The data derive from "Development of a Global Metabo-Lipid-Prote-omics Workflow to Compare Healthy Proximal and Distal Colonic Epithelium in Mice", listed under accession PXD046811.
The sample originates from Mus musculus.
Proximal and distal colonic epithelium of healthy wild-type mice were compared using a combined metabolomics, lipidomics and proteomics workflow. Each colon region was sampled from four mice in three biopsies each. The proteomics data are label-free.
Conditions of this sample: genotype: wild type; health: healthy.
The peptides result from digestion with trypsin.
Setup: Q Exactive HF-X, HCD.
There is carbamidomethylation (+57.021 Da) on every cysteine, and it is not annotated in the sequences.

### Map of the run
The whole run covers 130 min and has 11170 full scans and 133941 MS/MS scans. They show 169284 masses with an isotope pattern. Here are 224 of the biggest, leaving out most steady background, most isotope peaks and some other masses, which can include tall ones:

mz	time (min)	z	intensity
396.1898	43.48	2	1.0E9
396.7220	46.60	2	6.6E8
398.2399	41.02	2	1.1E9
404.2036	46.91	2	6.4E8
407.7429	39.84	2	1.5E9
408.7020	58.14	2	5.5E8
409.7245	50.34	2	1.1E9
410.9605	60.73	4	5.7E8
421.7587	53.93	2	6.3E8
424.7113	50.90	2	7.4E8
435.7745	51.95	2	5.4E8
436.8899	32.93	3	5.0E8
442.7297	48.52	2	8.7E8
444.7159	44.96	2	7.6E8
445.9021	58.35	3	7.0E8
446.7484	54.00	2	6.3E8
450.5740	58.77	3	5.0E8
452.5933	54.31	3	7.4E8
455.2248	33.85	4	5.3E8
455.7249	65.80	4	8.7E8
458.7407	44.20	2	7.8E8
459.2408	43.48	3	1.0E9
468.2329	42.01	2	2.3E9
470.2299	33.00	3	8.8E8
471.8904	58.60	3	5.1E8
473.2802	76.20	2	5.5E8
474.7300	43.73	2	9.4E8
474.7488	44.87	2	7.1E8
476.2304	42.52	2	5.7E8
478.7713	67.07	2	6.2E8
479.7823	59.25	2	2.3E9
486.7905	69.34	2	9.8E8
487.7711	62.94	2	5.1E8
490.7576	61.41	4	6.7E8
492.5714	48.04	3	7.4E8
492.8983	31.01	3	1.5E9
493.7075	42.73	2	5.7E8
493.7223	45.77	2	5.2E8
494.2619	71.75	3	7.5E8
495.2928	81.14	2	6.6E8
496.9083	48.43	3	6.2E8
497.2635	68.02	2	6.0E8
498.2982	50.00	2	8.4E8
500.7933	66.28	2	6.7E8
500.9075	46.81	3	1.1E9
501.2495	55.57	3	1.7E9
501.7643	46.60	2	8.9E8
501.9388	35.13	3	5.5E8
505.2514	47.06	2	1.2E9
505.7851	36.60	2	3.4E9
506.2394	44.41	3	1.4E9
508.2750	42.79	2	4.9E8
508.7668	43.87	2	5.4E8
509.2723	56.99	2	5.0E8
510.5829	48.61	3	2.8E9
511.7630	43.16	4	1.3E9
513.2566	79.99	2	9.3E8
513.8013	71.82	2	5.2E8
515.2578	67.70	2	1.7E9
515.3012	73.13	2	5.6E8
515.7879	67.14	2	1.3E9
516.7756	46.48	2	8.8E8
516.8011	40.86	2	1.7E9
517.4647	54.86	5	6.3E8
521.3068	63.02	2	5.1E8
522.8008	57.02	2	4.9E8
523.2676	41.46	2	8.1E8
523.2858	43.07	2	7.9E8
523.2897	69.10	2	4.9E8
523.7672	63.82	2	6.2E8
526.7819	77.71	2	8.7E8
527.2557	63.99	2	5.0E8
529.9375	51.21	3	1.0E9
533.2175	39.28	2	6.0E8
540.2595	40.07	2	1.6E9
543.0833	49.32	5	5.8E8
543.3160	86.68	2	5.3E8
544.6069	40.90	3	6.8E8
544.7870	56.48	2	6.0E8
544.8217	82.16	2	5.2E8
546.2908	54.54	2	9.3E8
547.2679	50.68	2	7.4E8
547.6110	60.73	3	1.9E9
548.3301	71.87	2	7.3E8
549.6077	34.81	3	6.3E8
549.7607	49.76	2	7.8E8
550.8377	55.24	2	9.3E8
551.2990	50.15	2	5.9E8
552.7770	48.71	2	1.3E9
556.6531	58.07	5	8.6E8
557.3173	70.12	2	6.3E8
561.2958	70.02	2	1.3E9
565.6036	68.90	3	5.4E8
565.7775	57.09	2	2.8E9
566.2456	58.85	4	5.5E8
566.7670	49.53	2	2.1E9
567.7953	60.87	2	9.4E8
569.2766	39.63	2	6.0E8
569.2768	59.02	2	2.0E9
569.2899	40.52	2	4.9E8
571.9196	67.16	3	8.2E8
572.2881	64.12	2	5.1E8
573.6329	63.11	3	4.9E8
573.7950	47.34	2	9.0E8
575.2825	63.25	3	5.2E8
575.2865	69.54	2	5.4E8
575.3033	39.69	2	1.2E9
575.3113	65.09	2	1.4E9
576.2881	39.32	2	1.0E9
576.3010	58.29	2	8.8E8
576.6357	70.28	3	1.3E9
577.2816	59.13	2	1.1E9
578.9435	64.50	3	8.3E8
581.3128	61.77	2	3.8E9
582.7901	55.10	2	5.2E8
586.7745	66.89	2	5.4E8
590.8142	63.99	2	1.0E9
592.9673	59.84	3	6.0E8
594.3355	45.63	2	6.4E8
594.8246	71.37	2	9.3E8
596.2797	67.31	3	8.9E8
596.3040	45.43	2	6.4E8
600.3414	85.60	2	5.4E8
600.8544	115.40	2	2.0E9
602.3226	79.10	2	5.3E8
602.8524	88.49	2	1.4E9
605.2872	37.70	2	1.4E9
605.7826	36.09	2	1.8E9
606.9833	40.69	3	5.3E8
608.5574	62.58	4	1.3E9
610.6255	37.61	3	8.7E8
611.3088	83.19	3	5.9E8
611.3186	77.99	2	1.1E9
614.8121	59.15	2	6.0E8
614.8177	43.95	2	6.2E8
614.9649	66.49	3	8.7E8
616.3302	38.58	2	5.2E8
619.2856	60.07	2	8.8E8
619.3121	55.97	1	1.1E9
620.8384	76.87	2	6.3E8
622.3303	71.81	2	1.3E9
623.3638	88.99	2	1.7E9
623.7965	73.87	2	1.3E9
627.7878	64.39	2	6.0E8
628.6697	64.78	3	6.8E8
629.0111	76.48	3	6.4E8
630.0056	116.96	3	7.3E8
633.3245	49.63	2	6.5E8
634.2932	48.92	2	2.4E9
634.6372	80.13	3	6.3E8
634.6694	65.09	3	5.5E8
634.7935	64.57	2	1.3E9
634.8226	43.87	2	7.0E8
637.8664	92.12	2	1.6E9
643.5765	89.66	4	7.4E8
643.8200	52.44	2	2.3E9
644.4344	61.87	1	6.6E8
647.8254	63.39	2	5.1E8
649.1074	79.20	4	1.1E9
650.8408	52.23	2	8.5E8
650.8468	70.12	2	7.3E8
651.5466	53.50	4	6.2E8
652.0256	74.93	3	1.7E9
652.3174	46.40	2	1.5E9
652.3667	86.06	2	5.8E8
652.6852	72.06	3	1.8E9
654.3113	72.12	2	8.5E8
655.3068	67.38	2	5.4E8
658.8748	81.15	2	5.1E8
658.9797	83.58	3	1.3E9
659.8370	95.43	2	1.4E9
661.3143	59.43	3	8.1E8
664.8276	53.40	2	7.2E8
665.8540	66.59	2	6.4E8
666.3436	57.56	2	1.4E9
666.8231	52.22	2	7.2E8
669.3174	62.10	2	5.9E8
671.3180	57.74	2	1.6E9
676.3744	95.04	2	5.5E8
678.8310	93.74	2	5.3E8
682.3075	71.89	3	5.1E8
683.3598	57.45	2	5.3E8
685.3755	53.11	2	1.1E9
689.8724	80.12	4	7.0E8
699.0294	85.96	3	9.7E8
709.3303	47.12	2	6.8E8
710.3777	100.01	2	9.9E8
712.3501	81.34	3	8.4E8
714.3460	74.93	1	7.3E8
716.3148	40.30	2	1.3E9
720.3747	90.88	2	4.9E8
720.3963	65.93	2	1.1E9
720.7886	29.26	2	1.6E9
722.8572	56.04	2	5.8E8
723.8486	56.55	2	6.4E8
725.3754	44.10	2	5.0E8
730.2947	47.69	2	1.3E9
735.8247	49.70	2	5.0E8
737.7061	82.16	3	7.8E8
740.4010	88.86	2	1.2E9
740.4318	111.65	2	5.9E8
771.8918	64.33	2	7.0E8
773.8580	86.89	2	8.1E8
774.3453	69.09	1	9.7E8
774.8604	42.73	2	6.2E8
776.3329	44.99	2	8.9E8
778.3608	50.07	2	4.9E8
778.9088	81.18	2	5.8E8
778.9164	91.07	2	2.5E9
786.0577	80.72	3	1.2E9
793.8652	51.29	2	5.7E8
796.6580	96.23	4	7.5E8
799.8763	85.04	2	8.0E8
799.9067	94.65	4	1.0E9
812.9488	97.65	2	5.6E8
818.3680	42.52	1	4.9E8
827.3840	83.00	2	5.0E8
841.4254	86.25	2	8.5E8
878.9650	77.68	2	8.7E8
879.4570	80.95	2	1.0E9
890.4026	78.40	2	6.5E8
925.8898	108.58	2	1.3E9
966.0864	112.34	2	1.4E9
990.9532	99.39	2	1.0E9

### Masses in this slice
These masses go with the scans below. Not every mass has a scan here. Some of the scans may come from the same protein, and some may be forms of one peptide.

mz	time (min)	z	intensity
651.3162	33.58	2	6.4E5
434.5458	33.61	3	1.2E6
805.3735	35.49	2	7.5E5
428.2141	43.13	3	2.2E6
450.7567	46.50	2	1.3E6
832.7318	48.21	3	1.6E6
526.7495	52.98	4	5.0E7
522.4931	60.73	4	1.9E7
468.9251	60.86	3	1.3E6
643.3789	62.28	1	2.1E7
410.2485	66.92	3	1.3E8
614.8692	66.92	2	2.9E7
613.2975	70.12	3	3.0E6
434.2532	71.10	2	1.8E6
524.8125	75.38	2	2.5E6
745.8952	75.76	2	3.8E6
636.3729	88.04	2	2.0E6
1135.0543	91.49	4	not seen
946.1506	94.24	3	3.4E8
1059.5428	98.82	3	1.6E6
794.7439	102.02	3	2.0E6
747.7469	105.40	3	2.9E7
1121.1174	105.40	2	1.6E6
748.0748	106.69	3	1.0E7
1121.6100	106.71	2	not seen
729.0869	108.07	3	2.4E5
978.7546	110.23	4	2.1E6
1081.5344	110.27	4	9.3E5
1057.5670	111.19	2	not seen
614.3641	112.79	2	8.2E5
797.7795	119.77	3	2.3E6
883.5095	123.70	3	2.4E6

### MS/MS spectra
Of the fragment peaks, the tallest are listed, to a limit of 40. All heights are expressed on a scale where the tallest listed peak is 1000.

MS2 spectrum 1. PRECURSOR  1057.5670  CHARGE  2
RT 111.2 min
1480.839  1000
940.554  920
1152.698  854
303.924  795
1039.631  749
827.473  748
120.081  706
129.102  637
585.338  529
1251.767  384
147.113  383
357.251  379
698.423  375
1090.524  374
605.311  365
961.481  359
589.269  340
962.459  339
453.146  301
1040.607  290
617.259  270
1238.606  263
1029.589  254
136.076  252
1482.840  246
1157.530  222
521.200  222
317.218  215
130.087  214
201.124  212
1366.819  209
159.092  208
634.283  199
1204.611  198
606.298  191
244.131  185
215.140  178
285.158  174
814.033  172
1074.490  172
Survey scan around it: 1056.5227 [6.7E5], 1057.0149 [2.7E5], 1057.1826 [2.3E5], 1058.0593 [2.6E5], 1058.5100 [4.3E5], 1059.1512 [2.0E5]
Potential peptides:
- SDFNGLNN(deam)VLVIELGGNPLK 85%
- SDFNGLN(deam)NVLVIELGGNPLK 10%
The peaks do not settle the modification site.
Explained peaks (best match): y14 = 1480.839; y9 = 940.554; y11 = 1152.698; y10 = 1039.631; y8 = 827.473; imm. F = 120.081; y1-H2O = 129.102; y6 = 585.338; y12 = 1251.767; y1 = 147.113; y3 = 357.251; y7 = 698.423; b6-NH3 = 617.259; b11-NH3 = 1157.530; b5 = 521.200; y1-NH3 = 130.087; y13 = 1366.819; b6 = 634.283; internal-NGL = 285.158

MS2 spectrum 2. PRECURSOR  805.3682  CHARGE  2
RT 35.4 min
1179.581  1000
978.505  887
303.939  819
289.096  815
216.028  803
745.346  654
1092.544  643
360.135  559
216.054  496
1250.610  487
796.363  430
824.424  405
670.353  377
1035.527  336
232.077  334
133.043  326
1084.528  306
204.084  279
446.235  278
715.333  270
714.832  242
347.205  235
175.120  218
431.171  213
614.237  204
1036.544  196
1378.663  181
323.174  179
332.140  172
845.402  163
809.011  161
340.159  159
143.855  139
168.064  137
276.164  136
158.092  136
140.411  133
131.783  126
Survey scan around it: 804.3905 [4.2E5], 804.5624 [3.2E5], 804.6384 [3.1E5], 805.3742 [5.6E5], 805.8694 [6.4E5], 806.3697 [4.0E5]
Potential peptides:
- CAGAASGGPGPGPPEATR 90%
Explained peaks: y13 = 1179.581; y10 = 978.505; b3 = 289.096; y12 = 1092.544; b4 = 360.135; y14 = 1250.610; precursor-H2O^2 = 796.363; y8 = 824.424; y6 = 670.353; y11 = 1035.527; b2 = 232.077; a1 = 133.043; a2 = 204.084; y3 = 347.205; y1 = 175.120; b5 = 431.171; b8-H2O = 614.237; y16 = 1378.663; a4 = 332.140; y2 = 276.164; y1-NH3 = 158.092

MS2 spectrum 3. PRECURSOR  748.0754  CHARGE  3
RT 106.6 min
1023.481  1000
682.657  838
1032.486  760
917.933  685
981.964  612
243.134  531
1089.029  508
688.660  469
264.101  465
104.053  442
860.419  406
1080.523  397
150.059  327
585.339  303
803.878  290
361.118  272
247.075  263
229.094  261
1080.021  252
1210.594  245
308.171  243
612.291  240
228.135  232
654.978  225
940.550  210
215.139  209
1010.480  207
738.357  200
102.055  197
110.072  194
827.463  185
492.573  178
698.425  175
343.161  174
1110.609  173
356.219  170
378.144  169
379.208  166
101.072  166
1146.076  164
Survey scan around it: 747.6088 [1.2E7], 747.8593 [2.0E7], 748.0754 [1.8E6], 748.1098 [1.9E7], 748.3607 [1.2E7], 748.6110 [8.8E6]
Potential peptides:
- KSDFN(deam)GLNNVLVIELGGNPLK 40%
- KSDFNGLNN(deam)VLVIELGGNPLK 10%
- KSDFNGLN(deam)NVLVIELGGNPLK 5%
The peaks do not settle the modification site.
Explained peaks (best match): y6 = 585.339; y9 = 940.550; imm. E = 102.055; y8 = 827.463; y7 = 698.425

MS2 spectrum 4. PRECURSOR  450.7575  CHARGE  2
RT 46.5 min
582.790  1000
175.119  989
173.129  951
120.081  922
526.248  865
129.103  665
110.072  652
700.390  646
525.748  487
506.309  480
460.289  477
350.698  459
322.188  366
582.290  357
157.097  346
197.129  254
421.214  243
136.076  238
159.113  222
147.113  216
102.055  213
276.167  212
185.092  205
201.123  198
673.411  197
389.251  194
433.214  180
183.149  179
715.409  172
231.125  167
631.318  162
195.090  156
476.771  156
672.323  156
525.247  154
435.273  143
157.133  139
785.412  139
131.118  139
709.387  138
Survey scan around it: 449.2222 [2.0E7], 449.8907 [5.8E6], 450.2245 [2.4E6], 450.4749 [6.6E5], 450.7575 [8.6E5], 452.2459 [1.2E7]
Potential peptides:
- SLGHAFIR 99%
Explained peaks: y1 = 175.119; a2 = 173.129; imm. F = 120.081; imm. H = 110.072; y6 = 700.390; y4 = 506.309; y6^2 = 350.698; y5^2 = 322.188; b2 = 201.123; internal-GH = 195.090; y3 = 435.273

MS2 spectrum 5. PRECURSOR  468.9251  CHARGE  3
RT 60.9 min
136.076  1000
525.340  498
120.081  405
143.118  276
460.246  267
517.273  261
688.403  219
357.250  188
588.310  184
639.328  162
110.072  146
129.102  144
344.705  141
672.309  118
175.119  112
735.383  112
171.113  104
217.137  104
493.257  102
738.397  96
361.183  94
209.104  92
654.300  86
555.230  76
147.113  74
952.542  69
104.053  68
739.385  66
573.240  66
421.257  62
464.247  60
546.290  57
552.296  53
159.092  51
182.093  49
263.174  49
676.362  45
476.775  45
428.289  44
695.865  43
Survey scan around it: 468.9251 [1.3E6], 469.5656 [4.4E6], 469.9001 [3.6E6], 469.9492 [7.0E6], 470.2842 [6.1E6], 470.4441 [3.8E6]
Potential peptides:
- MLAHPLHVISMR 60%
Explained peaks: y5-NH3 = 588.310; imm. H = 110.072; y1 = 175.119; a2 = 217.137; y8 = 952.542; imm. M = 104.053; y8^2 = 476.775
Apparently also in the isolation window: QAVSMFVR (2+), giving y3 = 421.257; y4 = 552.296; y5 = 639.328; y6 = 738.397

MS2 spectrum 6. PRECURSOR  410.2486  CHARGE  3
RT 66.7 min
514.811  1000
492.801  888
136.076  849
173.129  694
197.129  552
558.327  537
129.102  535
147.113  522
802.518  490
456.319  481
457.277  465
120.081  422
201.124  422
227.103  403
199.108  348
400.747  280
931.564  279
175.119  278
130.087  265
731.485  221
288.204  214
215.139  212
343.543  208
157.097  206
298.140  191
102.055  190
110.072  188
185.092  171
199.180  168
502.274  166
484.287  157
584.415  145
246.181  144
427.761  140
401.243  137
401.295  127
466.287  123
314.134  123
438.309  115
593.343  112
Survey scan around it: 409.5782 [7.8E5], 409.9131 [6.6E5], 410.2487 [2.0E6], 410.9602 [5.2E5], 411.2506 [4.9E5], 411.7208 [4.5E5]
Potential peptides:
- ISPEAFKPLVK 99%
Explained peaks: y9^2 = 514.811; a2 = 173.129; y10^2 = 558.327; y1-H2O = 129.102; y1 = 147.113; y7 = 802.518; y4 = 456.319; y8-H2O^2 = 457.277; imm. F = 120.081; b2 = 201.124; internal-PE = 227.103; internal-PE-CO = 199.108; y8 = 931.564; y1-NH3 = 130.087; y6 = 731.485; y9^3 = 343.543; internal-SP-CO = 157.097; internal-PEA = 298.140; imm. E = 102.055; internal-SP = 185.092; y5 = 584.415; y2 = 246.181; y8^2 = 466.287; internal-SPE = 314.134; y4-H2O = 438.309

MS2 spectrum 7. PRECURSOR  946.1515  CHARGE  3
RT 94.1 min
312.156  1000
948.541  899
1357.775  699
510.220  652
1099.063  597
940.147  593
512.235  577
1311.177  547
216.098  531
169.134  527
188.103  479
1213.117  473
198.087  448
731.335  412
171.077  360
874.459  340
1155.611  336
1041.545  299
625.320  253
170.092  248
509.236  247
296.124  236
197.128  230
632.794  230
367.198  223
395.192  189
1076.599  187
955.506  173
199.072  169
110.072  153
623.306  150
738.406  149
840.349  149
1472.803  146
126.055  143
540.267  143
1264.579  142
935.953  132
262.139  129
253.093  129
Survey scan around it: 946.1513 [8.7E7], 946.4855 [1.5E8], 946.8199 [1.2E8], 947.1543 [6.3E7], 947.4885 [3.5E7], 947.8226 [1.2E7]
Potential peptides:
- QSPVDIDTATAQHDPALQPLLISYDK 99%
Explained peaks: internal-PVD = 312.156; y8 = 948.541; y12 = 1357.775; b5-NH3 = 510.220; y20^2 = 1099.063; precursor-H2O^3 = 940.147; y4 = 512.235; y24^2 = 1311.177; b2 = 216.098; internal-PV-CO = 169.134; a2 = 188.103; y22^2 = 1213.117; b2-H2O = 198.087; b14-H2O^2 = 731.335; y24^3 = 874.459; y21^2 = 1155.611; y19^2 = 1041.545; y5 = 625.320; b5-H2O = 509.236; b3-NH3 = 296.124; internal-PV = 197.128; b4-NH3 = 395.192; y9 = 1076.599; y17^2 = 955.506; b2-NH3 = 199.072; imm. H = 110.072; b6-NH3 = 623.306; y6 = 738.406; y13 = 1472.803; internal-PVDID = 540.267; b18-H2O^2 = 935.953; y2 = 262.139; internal-HD = 253.093

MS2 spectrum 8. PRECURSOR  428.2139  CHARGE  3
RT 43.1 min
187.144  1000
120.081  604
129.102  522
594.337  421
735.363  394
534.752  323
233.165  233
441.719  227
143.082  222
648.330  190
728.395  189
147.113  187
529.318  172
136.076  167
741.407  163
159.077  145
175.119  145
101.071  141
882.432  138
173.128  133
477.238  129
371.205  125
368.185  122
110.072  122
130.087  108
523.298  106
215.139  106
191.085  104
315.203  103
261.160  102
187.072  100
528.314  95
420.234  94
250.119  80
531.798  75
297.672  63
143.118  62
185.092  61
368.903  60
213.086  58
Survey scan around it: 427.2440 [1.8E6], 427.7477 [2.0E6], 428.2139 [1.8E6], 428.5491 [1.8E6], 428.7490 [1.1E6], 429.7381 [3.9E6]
Potential peptides:
- TLDAFSSEKER 99%
Explained peaks: a2 = 187.144; imm. F = 120.081; y6 = 735.363; y9^2 = 534.752; y7^2 = 441.719; y5 = 648.330; internal-DA-CO = 159.077; y1 = 175.119; y7 = 882.432; y8^2 = 477.238; y6^2 = 368.185; b2 = 215.139; internal-DA = 187.072

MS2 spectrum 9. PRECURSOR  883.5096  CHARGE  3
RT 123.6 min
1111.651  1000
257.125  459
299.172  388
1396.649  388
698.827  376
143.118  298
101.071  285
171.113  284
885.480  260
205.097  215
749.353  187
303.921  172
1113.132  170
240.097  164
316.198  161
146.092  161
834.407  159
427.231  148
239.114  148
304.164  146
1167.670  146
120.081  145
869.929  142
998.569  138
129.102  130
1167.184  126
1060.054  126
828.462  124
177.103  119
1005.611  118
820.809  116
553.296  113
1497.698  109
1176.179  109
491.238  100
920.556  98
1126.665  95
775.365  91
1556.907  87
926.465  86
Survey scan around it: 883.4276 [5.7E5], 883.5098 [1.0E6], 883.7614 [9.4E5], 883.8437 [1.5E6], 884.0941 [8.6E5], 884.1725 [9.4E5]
Potential peptides:
- AVQQPDGLAVLGIFLKIGPASQGLQK 90%
Explained peaks: y22^2 = 1111.651; internal-QQ = 257.125; b3 = 299.172; a2 = 143.118; imm. Q = 101.071; b2 = 171.113; y9 = 885.480; b4 = 427.231; imm. F = 120.081; y10 = 998.569; y1-H2O = 129.102; y8 = 828.462; y20^2 = 1005.611; internal-PDGLAV = 553.296; y18^2 = 920.556; y11 = 1126.665; y15 = 1556.907

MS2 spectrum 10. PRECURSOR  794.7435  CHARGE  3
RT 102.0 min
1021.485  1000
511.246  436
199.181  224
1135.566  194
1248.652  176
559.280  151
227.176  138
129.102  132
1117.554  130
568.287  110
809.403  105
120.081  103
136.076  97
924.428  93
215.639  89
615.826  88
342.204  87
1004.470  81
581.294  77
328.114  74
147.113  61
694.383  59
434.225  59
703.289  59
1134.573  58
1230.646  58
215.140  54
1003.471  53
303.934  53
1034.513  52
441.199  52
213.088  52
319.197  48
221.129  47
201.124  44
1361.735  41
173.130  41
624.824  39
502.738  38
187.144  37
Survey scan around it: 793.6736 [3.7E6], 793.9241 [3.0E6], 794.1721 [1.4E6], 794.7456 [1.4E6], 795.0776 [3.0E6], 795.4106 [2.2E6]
Potential peptides:
- LLDYSDKQATLIPDDLFDATK 99%
Explained peaks: y9 = 1021.485; y9^2 = 511.246; a2 = 199.181; b10 = 1135.566; b11 = 1248.652; b10-H2O^2 = 559.280; b2 = 227.176; y1-H2O = 129.102; b10-H2O = 1117.554; b10^2 = 568.287; y7 = 809.403; imm. F = 120.081; imm. Y = 136.076; y8 = 924.428; b11-H2O^2 = 615.826; b3 = 342.204; y9-NH3 = 1004.470; y5 = 581.294; internal-PDD = 328.114; y1 = 147.113; y6 = 694.383; y4 = 434.225; y10 = 1134.573; b11-H2O = 1230.646; internal-TL = 215.140; y9-H2O = 1003.471; b9 = 1034.513; internal-IPDD = 441.199; internal-PD = 213.088; y3 = 319.197; b12 = 1361.735; b11^2 = 624.824; y9-NH3^2 = 502.738; internal-TL-CO = 187.144

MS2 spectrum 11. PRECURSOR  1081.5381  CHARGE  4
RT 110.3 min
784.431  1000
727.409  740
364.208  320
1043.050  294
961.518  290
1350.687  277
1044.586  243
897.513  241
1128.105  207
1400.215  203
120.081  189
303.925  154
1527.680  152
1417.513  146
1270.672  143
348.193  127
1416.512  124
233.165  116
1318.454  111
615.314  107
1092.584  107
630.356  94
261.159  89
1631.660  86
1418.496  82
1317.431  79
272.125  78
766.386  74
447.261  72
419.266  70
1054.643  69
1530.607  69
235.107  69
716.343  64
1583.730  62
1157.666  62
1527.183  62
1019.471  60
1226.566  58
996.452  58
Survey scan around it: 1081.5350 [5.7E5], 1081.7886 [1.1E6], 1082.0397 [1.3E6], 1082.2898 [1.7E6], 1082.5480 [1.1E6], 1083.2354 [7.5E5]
Potential peptides:
- SSAAQAIHPGYGFLSENMEFAELCKQEGIIFIGPPSSAIR 60%
Explained peaks: y8 = 784.431; y7 = 727.409; y7^2 = 364.208; y10 = 1044.586; y9 = 897.513; imm. F = 120.081; b28^2 isotope = 1527.680; internal-FLS = 348.193; internal-FL-CO = 233.165; y6 = 630.356; internal-FL = 261.159; internal-PSS = 272.125; b8 = 766.386; b29^2 = 1583.730; y11 = 1157.666; b28^2 = 1527.183

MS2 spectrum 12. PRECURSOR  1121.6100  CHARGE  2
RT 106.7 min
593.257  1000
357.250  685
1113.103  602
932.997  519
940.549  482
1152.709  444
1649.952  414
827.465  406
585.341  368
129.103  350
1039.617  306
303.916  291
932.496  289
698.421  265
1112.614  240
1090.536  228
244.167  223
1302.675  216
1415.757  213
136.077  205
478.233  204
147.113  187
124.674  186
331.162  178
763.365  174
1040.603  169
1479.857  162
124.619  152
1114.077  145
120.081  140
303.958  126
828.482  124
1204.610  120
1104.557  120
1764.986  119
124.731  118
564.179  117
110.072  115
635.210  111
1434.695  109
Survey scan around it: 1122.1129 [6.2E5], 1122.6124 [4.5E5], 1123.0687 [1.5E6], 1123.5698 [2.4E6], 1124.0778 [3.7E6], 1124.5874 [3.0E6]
Relative to scan 1, this peptide measures about 128.09 Da heavier. The peaks in common include that scan's y1, y3, y6, y7, y8, y9, y10 and y11.
Potential peptides:
- KSDFN(deam)GLNNVLVIELGGNPLK 99%
Explained peaks: b5 = 593.257; y3 = 357.250; precursor-NH3^2 = 1113.103; y9 = 940.549; y11 = 1152.709; y16 = 1649.952; y8 = 827.465; y6 = 585.341; y1-H2O = 129.103; y10 = 1039.617; y7 = 698.421; precursor-H2O^2 = 1112.614; b12 = 1302.675; b13 = 1415.757; b4 = 478.233; y1 = 147.113; b3 = 331.162; b7 = 763.365; y14 = 1479.857; imm. F = 120.081; y17 = 1764.986

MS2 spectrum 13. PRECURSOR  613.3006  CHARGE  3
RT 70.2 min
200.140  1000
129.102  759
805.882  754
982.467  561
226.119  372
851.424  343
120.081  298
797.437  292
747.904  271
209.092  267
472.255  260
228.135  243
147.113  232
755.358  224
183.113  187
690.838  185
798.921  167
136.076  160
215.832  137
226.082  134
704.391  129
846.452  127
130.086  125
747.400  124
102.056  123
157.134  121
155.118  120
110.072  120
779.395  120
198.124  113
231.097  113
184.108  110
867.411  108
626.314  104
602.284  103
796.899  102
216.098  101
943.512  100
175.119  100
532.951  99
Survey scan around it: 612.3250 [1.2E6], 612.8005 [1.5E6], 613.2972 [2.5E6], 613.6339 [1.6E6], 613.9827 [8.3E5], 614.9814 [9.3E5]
Potential peptides:
- NLTEENTEKELENFK 90%
Explained peaks: a2 = 200.140; y1-H2O = 129.102; y13^2 = 805.882; imm. F = 120.081; b2 = 228.135; y1 = 147.113; y12^2 = 755.358; y11^2 = 690.838; y1-NH3 = 130.086; imm. E = 102.056; y6 = 779.395; y10^2 = 626.314

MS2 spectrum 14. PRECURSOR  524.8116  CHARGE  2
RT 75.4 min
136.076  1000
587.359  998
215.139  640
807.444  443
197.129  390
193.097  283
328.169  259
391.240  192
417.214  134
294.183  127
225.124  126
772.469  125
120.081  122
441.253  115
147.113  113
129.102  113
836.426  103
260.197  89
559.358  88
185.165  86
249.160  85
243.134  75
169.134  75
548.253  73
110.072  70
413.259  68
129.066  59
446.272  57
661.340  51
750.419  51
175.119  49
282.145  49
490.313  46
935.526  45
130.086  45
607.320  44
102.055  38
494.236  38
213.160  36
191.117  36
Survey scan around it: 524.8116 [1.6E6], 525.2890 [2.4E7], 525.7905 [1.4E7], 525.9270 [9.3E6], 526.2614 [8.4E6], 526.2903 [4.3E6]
Potential peptides:
- KIGYPVMIK 90%
Explained peaks: imm. Y = 136.076; y5 = 587.359; y7 = 807.444; internal-PV = 197.129; internal-PVM = 328.169; y3 = 391.240; internal-GYPV = 417.214; y5^2 = 294.183; internal-PVMI = 441.253; y1 = 147.113; y1-H2O = 129.102; y2 = 260.197; internal-PV-CO = 169.134; y6 = 750.419; y1-NH3 = 130.086

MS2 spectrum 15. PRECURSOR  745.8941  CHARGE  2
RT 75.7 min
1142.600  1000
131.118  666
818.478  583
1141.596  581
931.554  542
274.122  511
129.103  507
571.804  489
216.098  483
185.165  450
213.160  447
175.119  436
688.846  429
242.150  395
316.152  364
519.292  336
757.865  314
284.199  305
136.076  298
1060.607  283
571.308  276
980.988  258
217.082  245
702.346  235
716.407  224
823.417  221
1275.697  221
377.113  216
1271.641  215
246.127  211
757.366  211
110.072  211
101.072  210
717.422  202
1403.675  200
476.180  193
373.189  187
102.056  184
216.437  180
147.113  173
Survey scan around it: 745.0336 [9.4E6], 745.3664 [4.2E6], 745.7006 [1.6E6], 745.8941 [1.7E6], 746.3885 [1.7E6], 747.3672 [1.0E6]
Potential peptides:
- SQNTELASTASLLR 90%
Explained peaks: y8 = 818.478; y9 = 931.554; b2 = 216.098; y1 = 175.119; y10 = 1060.607; y12 = 1275.697; imm. Q = 101.072; imm. E = 102.056

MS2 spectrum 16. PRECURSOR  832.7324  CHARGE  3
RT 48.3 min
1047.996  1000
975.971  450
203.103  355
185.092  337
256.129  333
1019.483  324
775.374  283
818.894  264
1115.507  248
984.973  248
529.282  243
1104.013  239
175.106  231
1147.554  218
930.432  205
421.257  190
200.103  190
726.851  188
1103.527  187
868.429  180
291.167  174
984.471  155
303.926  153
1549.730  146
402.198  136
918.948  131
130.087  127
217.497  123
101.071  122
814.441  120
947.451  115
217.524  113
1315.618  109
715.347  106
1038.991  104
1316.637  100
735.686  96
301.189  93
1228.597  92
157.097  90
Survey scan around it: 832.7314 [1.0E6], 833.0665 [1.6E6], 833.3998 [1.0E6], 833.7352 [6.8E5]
Potential peptides:
- TTAQGSGGTVSPHSLGQGSAGEPMGPK 99%
Explained peaks: y23^2 = 1047.996; y21^2 = 975.971; b2 = 203.103; b2-H2O = 185.092; b3-H2O = 256.129; y22^2 = 1019.483; y16^2 = 775.374; y17^2 = 818.894; y12 = 1115.507; b22^2 isotope = 984.973; y5 = 529.282; a2 = 175.106; y25^2 = 1147.554; y10 = 930.432; internal-AQ = 200.103; y15^2 = 726.851; y24-NH3^2 = 1103.527; y18^2 = 868.429; b22^2 = 984.471; y16 = 1549.730; b4 = 402.198; y19^2 = 918.948; y1-NH3 = 130.087; imm. Q = 101.071; b11 = 947.451; y14 = 1315.618; y7 = 715.347; y23-H2O^2 = 1038.991; y3 = 301.189; y13 = 1228.597

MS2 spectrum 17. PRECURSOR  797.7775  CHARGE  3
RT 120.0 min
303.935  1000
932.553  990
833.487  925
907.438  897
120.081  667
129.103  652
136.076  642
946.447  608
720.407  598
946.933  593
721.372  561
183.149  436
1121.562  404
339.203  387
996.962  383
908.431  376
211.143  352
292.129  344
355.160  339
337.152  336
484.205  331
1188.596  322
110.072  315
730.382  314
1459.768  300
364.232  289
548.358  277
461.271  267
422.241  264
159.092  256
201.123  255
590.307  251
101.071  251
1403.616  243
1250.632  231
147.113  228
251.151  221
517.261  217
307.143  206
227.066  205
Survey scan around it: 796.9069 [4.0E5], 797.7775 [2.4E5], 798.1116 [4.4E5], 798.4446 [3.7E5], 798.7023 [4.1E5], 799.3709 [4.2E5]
Potential peptides:
- LHLAIGDIVPLQTLWMENTVK 99%
Explained peaks: b9 = 932.553; b8 = 833.487; y7 = 907.438; y1-H2O = 129.103; b7 = 720.407; y12-H2O^2 = 721.372; internal-PL-CO = 183.149; y9 = 1121.562; internal-PLQ = 339.203; internal-PL = 211.143; imm. H = 110.072; y12^2 = 730.382; y12 = 1459.768; b3 = 364.232; b5 = 548.358; y4 = 461.271; imm. W = 159.092; internal-TV = 201.123; y5 = 590.307; imm. Q = 101.071; y1 = 147.113; b2 = 251.151

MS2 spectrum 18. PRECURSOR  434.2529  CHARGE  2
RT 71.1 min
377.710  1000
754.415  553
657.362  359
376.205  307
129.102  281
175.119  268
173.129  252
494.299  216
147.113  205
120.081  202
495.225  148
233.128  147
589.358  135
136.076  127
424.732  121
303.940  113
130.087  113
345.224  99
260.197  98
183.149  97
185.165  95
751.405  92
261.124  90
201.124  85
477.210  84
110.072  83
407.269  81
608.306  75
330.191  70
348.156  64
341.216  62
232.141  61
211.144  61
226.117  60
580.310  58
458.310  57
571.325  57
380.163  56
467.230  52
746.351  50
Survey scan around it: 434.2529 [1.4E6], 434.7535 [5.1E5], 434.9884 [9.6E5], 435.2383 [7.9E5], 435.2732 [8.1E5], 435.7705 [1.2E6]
Potential peptides:
- IPYSFIK 99%
Explained peaks: y6^2 = 377.710; y6 = 754.415; y5 = 657.362; y1-H2O = 129.102; y4 = 494.299; y1 = 147.113; imm. F = 120.081; internal-PYSF = 495.225; internal-PY-CO = 233.128; imm. Y = 136.076; y1-NH3 = 130.087; y2 = 260.197; a2 = 183.149; internal-PY = 261.124; y3 = 407.269; b5 = 608.306; internal-PYS = 348.156; b2 = 211.144; a5 = 580.310

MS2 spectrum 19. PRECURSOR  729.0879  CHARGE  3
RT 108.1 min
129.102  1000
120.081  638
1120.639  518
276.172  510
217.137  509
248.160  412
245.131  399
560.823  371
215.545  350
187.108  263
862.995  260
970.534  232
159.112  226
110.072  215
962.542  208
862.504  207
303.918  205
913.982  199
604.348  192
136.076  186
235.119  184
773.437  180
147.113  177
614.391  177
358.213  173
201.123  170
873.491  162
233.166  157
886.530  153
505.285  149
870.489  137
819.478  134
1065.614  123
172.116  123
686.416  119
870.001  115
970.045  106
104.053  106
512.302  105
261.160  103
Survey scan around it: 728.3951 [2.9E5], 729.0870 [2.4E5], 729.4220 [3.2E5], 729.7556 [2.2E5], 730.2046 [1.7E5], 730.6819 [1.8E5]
Potential peptides:
- SVFKPFIFVPHISPLLDTK 99%
Explained peaks: y1-H2O = 129.102; imm. F = 120.081; y10 = 1120.639; y2 = 248.160; y10^2 = 560.823; b2 = 187.108; a2 = 159.112; imm. H = 110.072; y15^2 = 862.504; internal-PFIFV = 604.348; y7 = 773.437; y1 = 147.113; internal-PFI = 358.213; y8 = 886.530; internal-PFIF = 505.285; b7 = 819.478; b9 = 1065.614; y6 = 686.416; y9^2 = 512.302

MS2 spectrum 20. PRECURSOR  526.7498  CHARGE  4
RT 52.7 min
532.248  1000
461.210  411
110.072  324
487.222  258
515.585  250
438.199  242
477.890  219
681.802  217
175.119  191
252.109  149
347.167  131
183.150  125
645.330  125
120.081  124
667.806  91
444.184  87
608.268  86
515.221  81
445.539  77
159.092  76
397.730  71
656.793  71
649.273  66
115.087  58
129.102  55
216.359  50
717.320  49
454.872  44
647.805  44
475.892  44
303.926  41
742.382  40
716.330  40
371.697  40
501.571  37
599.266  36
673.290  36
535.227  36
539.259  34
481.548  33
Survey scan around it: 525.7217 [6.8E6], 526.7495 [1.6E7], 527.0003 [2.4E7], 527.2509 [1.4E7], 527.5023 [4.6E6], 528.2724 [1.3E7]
Potential peptides:
- HNGPENWHKDFPIANGDR 99%
Explained peaks: y5 = 532.248; y4 = 461.210; imm. H = 110.072; b12^3 = 487.222; b11^2 = 681.802; y1 = 175.119; b2 = 252.109; y3 = 347.167; y6 = 645.330; imm. F = 120.081; y4-NH3 = 444.184; b10^2 = 608.268; y5-NH3 = 515.221; imm. W = 159.092; b6 = 649.273; b11^3 = 454.872; y7 = 742.382; y7^2 = 371.697; b10-H2O^2 = 599.266; b11-NH3^2 = 673.290; b5 = 535.227

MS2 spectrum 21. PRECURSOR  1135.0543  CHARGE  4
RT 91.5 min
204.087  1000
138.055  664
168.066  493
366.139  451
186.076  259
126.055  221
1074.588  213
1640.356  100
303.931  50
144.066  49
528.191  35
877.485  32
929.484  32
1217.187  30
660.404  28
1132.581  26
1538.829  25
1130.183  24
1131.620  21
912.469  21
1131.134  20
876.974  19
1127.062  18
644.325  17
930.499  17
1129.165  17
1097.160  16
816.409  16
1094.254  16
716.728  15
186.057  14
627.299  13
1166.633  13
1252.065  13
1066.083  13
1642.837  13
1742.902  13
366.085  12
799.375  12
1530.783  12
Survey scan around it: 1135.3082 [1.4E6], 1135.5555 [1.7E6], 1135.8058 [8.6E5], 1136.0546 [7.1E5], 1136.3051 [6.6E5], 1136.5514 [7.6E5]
Potential peptides:
- ISDTN(HexNAc4Hex4)ITAIPQGLPTSLTEVHLDGNKITK 90%
Explained peaks: ox HexNAc = 204.087; ox HexNAc fragment = 138.055; ox HexNAc-2H2O = 168.066; ox HexHexNAc = 366.139; ox HexNAc-H2O = 186.076; y20^2 = 1074.588; Y1^2 = 1640.356; ox HexNAc fragment = 144.066; ox Hex2HexNAc = 528.191; b9 = 929.484; y23^2 = 1217.187; y6 = 660.404; Y0^2 = 1538.829; b9-NH3 = 912.469; y21^2 = 1131.134; y16^2 = 876.974; b6 = 644.325; b8 = 816.409; y20^3 = 716.728; b6-NH3 = 627.299; y22^2 = 1166.633; y20-NH3^2 = 1066.083; b8-NH3 = 799.375

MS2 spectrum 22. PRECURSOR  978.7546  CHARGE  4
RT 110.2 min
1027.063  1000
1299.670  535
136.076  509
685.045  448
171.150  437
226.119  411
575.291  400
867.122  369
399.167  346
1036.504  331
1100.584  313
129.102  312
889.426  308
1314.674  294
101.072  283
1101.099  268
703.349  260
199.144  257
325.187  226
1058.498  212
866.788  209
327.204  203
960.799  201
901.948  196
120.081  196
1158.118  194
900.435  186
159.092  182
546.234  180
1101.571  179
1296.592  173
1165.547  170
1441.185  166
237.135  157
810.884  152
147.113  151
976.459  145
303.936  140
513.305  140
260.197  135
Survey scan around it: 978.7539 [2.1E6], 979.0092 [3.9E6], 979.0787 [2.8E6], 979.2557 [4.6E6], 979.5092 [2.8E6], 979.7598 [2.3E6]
Potential peptides:
- VVQCSDLGLDKVPWDFPPDTTLLDLQNNKITEIK 60%
Explained peaks: y18^2 = 1027.063; y22^2 = 1299.670; y18^3 = 685.045; a2 = 171.150; y22^3 isotope = 867.122; internal-PWD = 399.167; y1-H2O = 129.102; b12 = 1314.674; imm. Q = 101.072; b2 = 199.144; y22^3 = 866.788; b3 = 327.204; imm. F = 120.081; y20^2 = 1158.118; imm. W = 159.092; internal-PWDF = 546.234; y4-NH3^2 = 237.135; y1 = 147.113; y2 = 260.197

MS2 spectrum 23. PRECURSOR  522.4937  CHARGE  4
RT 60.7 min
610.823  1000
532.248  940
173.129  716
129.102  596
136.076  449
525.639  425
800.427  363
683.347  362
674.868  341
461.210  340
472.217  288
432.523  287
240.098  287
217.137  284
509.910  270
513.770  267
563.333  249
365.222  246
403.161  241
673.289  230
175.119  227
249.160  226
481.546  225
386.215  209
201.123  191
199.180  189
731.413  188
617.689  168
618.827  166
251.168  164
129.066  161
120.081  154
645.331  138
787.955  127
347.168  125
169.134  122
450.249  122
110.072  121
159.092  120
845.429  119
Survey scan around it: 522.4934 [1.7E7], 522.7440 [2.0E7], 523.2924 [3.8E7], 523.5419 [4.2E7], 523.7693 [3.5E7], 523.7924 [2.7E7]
Potential peptides:
- HNGPEN(-nh3)WHKDFPIANGDR 20%
- HN(-nh3)GPENWHKDFPIANGDR 15%
The peaks do not settle the modification site.
Explained peaks (best match): y5 = 532.248; y4 = 461.210; b11^2 = 673.289; y1 = 175.119; b12^3 = 481.546; imm. F = 120.081; y6 = 645.331; y3 = 347.168; imm. H = 110.072; imm. W = 159.092

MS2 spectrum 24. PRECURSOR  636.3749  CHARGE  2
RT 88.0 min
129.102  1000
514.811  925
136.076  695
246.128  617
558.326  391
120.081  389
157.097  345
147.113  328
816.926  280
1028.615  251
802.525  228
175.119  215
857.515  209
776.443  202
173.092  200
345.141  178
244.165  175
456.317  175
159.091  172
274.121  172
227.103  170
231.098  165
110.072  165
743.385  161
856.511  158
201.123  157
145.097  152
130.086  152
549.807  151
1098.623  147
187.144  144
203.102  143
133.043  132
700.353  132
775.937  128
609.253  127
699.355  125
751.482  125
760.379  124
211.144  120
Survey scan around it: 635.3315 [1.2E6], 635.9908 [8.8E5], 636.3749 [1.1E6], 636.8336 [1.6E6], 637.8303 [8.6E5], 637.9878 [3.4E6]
Relative to scan 6, this peptide measures about 43.01 Da heavier. Shared peaks include scan 6's y1, y4, y7, y9^2 and y10^2.
Potential peptides:
- (carb)-ISPEAFKPLVK 90%
Explained peaks: a1 = 129.102; y9^2 = 514.811; y10^2 = 558.326; imm. F = 120.081; b1 = 157.097; y1 = 147.113; y9 = 1028.615; y7 = 802.525; y4 = 456.317; internal-PE = 227.103; y1-NH3 = 130.086; y10-NH3 = 1098.623; internal-PL = 211.144

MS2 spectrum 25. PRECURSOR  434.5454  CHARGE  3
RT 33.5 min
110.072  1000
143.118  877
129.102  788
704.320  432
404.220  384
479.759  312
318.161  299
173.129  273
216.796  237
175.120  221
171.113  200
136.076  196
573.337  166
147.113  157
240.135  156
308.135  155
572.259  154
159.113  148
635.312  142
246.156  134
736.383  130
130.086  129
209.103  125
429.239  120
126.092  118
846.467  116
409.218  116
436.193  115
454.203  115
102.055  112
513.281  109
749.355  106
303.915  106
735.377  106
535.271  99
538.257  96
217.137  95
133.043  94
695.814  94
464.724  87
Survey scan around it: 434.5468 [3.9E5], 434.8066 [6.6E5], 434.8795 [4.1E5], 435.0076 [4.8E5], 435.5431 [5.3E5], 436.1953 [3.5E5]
Potential peptides:
- HASASVGGPEAYR 99%
Explained peaks: imm. H = 110.072; y5^2 = 318.161; y1 = 175.120; imm. Y = 136.076; y5 = 635.312; b2 = 209.103; y3 = 409.218; b5-H2O = 436.193; b5 = 454.203; imm. E = 102.055; y7 = 749.355; y4 = 538.257

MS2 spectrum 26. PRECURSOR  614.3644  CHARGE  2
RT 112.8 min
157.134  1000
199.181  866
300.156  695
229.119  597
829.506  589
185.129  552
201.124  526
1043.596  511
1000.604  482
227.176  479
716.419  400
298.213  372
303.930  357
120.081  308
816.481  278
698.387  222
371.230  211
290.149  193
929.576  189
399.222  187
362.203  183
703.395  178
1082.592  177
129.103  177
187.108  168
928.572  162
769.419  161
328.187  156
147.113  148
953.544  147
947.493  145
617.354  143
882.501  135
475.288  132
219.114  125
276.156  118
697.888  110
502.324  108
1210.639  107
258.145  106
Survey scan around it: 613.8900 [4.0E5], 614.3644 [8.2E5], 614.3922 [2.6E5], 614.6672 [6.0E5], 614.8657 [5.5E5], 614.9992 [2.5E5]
Potential peptides:
- ALDVIVDLLEK 99%
Explained peaks: a2 = 157.134; b3 = 300.156; internal-LD = 229.119; y7 = 829.506; b2 = 185.129; internal-LD-CO = 201.124; y9 = 1043.596; y6 = 716.419; y3-H2O = 371.230; y8 isotope = 929.576; b4 = 399.222; y1-H2O = 129.103; y8 = 928.572; internal-LDV = 328.187; y1 = 147.113; y5 = 617.354; y2 = 276.156; y4 = 502.324; y2-H2O = 258.145
Apparently also in the isolation window: LIALLEVLSQK (2+), giving b2 = 227.176; b3 = 298.213; y3 = 362.203; y4 = 475.288; y6 = 703.395; y7 = 816.481; y9 = 1000.604

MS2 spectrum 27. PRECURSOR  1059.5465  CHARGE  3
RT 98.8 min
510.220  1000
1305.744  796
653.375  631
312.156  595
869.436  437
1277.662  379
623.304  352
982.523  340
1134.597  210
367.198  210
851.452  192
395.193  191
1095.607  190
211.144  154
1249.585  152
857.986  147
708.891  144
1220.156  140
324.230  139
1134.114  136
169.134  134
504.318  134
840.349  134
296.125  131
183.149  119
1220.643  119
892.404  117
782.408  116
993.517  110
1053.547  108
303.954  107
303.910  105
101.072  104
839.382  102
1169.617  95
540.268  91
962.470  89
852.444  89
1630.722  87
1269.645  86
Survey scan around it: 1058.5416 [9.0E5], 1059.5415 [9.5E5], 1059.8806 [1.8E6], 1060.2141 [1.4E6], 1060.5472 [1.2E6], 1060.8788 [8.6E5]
Potential peptides:
- (pyro)-QSPVDIDTATAQHDPALQPLLISYDKAASK 99%
Explained peaks: b5 = 510.220; y12 = 1305.744; y12^2 = 653.375; internal-PVD = 312.156; y8 = 869.436; y24^2 = 1277.662; b6 = 623.304; y9 = 982.523; a4 = 367.198; b4 = 395.193; y10 = 1095.607; internal-PL = 211.144; y16^2 = 857.986; y13-NH3^2 = 708.891; y23^2 = 1220.156; internal-PLL = 324.230; y21^2 = 1134.114; y5 = 504.318; b3 = 296.125; internal-PL-CO = 183.149; b9-H2O = 892.404; y7 = 782.408; y28^3 = 993.517; precursor-H2O^3 = 1053.547; imm. Q = 101.072; b8 = 839.382; y22^2 = 1169.617; internal-PVDID = 540.268; b16 = 1630.722

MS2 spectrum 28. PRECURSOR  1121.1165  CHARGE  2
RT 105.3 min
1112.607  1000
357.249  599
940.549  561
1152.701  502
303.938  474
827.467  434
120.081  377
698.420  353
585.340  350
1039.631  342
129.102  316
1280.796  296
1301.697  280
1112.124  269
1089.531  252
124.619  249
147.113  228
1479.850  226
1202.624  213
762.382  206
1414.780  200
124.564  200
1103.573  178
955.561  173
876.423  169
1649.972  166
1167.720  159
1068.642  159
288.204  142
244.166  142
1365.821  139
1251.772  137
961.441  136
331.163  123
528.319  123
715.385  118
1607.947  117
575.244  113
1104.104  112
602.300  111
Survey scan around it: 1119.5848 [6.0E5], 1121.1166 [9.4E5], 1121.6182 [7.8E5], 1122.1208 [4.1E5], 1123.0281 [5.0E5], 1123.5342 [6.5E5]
Compared with scan 12, the neutral mass is about 0.99 Da lighter. The peaks in common include scan 12's y6, y7, y8, y9, y10, y11, y14 and y16. Shifted by that mass: that scan's b7 to 762.382, b12 to 1301.697, b13 to 1414.780.
Potential peptides:
- KSDFNGLNNVLVIELGGNPLK 99%
Explained peaks: precursor-NH3^2 = 1112.607; y3 = 357.249; y9 = 940.549; y11 = 1152.701; y8 = 827.467; imm. F = 120.081; y7 = 698.420; y6 = 585.340; y10 = 1039.631; y1-H2O = 129.102; b12 = 1301.697; precursor-H2O^2 = 1112.124; b10 = 1089.531; y1 = 147.113; y14 = 1479.850; b11 = 1202.624; b7 = 762.382; b13 = 1414.780; b8 = 876.423; y16 = 1649.972; y13 = 1365.821; y12 = 1251.772; b3 = 331.163; y5 = 528.319; b5-NH3 = 575.244

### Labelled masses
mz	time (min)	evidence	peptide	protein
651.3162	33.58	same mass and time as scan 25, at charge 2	HASASVGGPEAYR	Mtrf1l
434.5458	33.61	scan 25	HASASVGGPEAYR	Mtrf1l
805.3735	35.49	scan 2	CAGAASGGPGPGPPEATR	Reps2
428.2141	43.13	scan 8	TLDAFSSEKER	Cpped1
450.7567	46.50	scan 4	SLGHAFIR	Abhd10
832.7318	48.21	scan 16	TTAQGSGGTVSPHSLGQGSAGEPMGPK	Irag1
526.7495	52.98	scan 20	HNGPENWHKDFPIANGDR	Ca2
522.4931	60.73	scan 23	HNGPEN(-nh3)WHKDFPIANGDR (only a guess)	Ca2, if the peptide is right
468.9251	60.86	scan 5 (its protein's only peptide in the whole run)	MLAHPLHVISMR (uncertain)	Mtch1, if the peptide is right (rests on one peptide)
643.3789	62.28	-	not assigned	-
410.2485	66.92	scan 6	ISPEAFKPLVK	Dcn
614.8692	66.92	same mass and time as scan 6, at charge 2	ISPEAFKPLVK	Dcn
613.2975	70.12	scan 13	NLTEENTEKELENFK	Irag1
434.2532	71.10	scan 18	IPYSFIK	Abhd10
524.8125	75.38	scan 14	KIGYPVMIK	Mccc1
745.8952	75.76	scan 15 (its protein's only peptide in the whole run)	SQNTELASTASLLR	Jund (rests on one peptide)
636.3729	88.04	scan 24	(carb)-ISPEAFKPLVK	Dcn
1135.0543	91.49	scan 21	ISDTN(HexNAc4Hex4)ITAIPQGLPTSLTEVHLDGNKITK	Dcn
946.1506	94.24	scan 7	QSPVDIDTATAQHDPALQPLLISYDK	Ca2
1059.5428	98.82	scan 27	(pyro)-QSPVDIDTATAQHDPALQPLLISYDKAASK	Ca2
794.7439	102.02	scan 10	LLDYSDKQATLIPDDLFDATK	Lrrc40
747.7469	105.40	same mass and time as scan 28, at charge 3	KSDFNGLNNVLVIELGGNPLK	Dcn
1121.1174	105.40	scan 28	KSDFNGLNNVLVIELGGNPLK	Dcn
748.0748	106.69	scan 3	KSDFN(deam)GLNNVLVIELGGNPLK (only a guess)	Dcn, if the peptide is right
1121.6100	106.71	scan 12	KSDFN(deam)GLNNVLVIELGGNPLK	Dcn
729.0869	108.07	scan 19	SVFKPFIFVPHISPLLDTK	Scrn3
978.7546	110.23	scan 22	VVQCSDLGLDKVPWDFPPDTTLLDLQNNKITEIK (uncertain)	Dcn, if the peptide is right
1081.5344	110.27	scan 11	SSAAQAIHPGYGFLSENMEFAELCKQEGIIFIGPPSSAIR (uncertain)	Mccc1, if the peptide is right
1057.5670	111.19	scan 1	SDFNGLNN(deam)VLVIELGGNPLK (site uncertain)	Dcn
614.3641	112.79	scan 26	ALDVIVDLLEK	Scrn3
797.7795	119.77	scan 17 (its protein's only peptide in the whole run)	LHLAIGDIVPLQTLWMENTVK	Mtfmt (rests on one peptide)
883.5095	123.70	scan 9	AVQQPDGLAVLGIFLKIGPASQGLQK	Ca2

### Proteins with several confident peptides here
- Scans 1, 6, 12, 21, 24 and 28: 4 peptides of Decorin (Dcn, P28654). These scans cover residues 115-125, 162-182 and 202-230 of its 354 residues. Scans 3 and 22 may belong here too.
- Scans 4 and 18: 2 peptides of Palmitoyl-protein thioesterase ABHD10, mitochondrial (Abhd10, Q6PE15). These scans cover residues 93-100 and 208-214 of its 297 residues.
- Scans 7, 9, 20 and 27: 4 peptides of Carbonic anhydrase 2 (Ca2, P00920). These scans cover residues 10-57 and 133-158 of its 260 residues. Scan 23 may belong here too.
- Scans 13 and 16: 2 peptides of Inositol 1,4,5-triphosphate receptor associated 1 (Irag1, Q9WUX5). These scans cover residues 335-361 and 549-563 of its 899 residues.
- Scans 19 and 26: 2 peptides of Secernin-3 (Scrn3, Q3TMH2). These scans cover residues 126-136 and 305-323 of its 418 residues.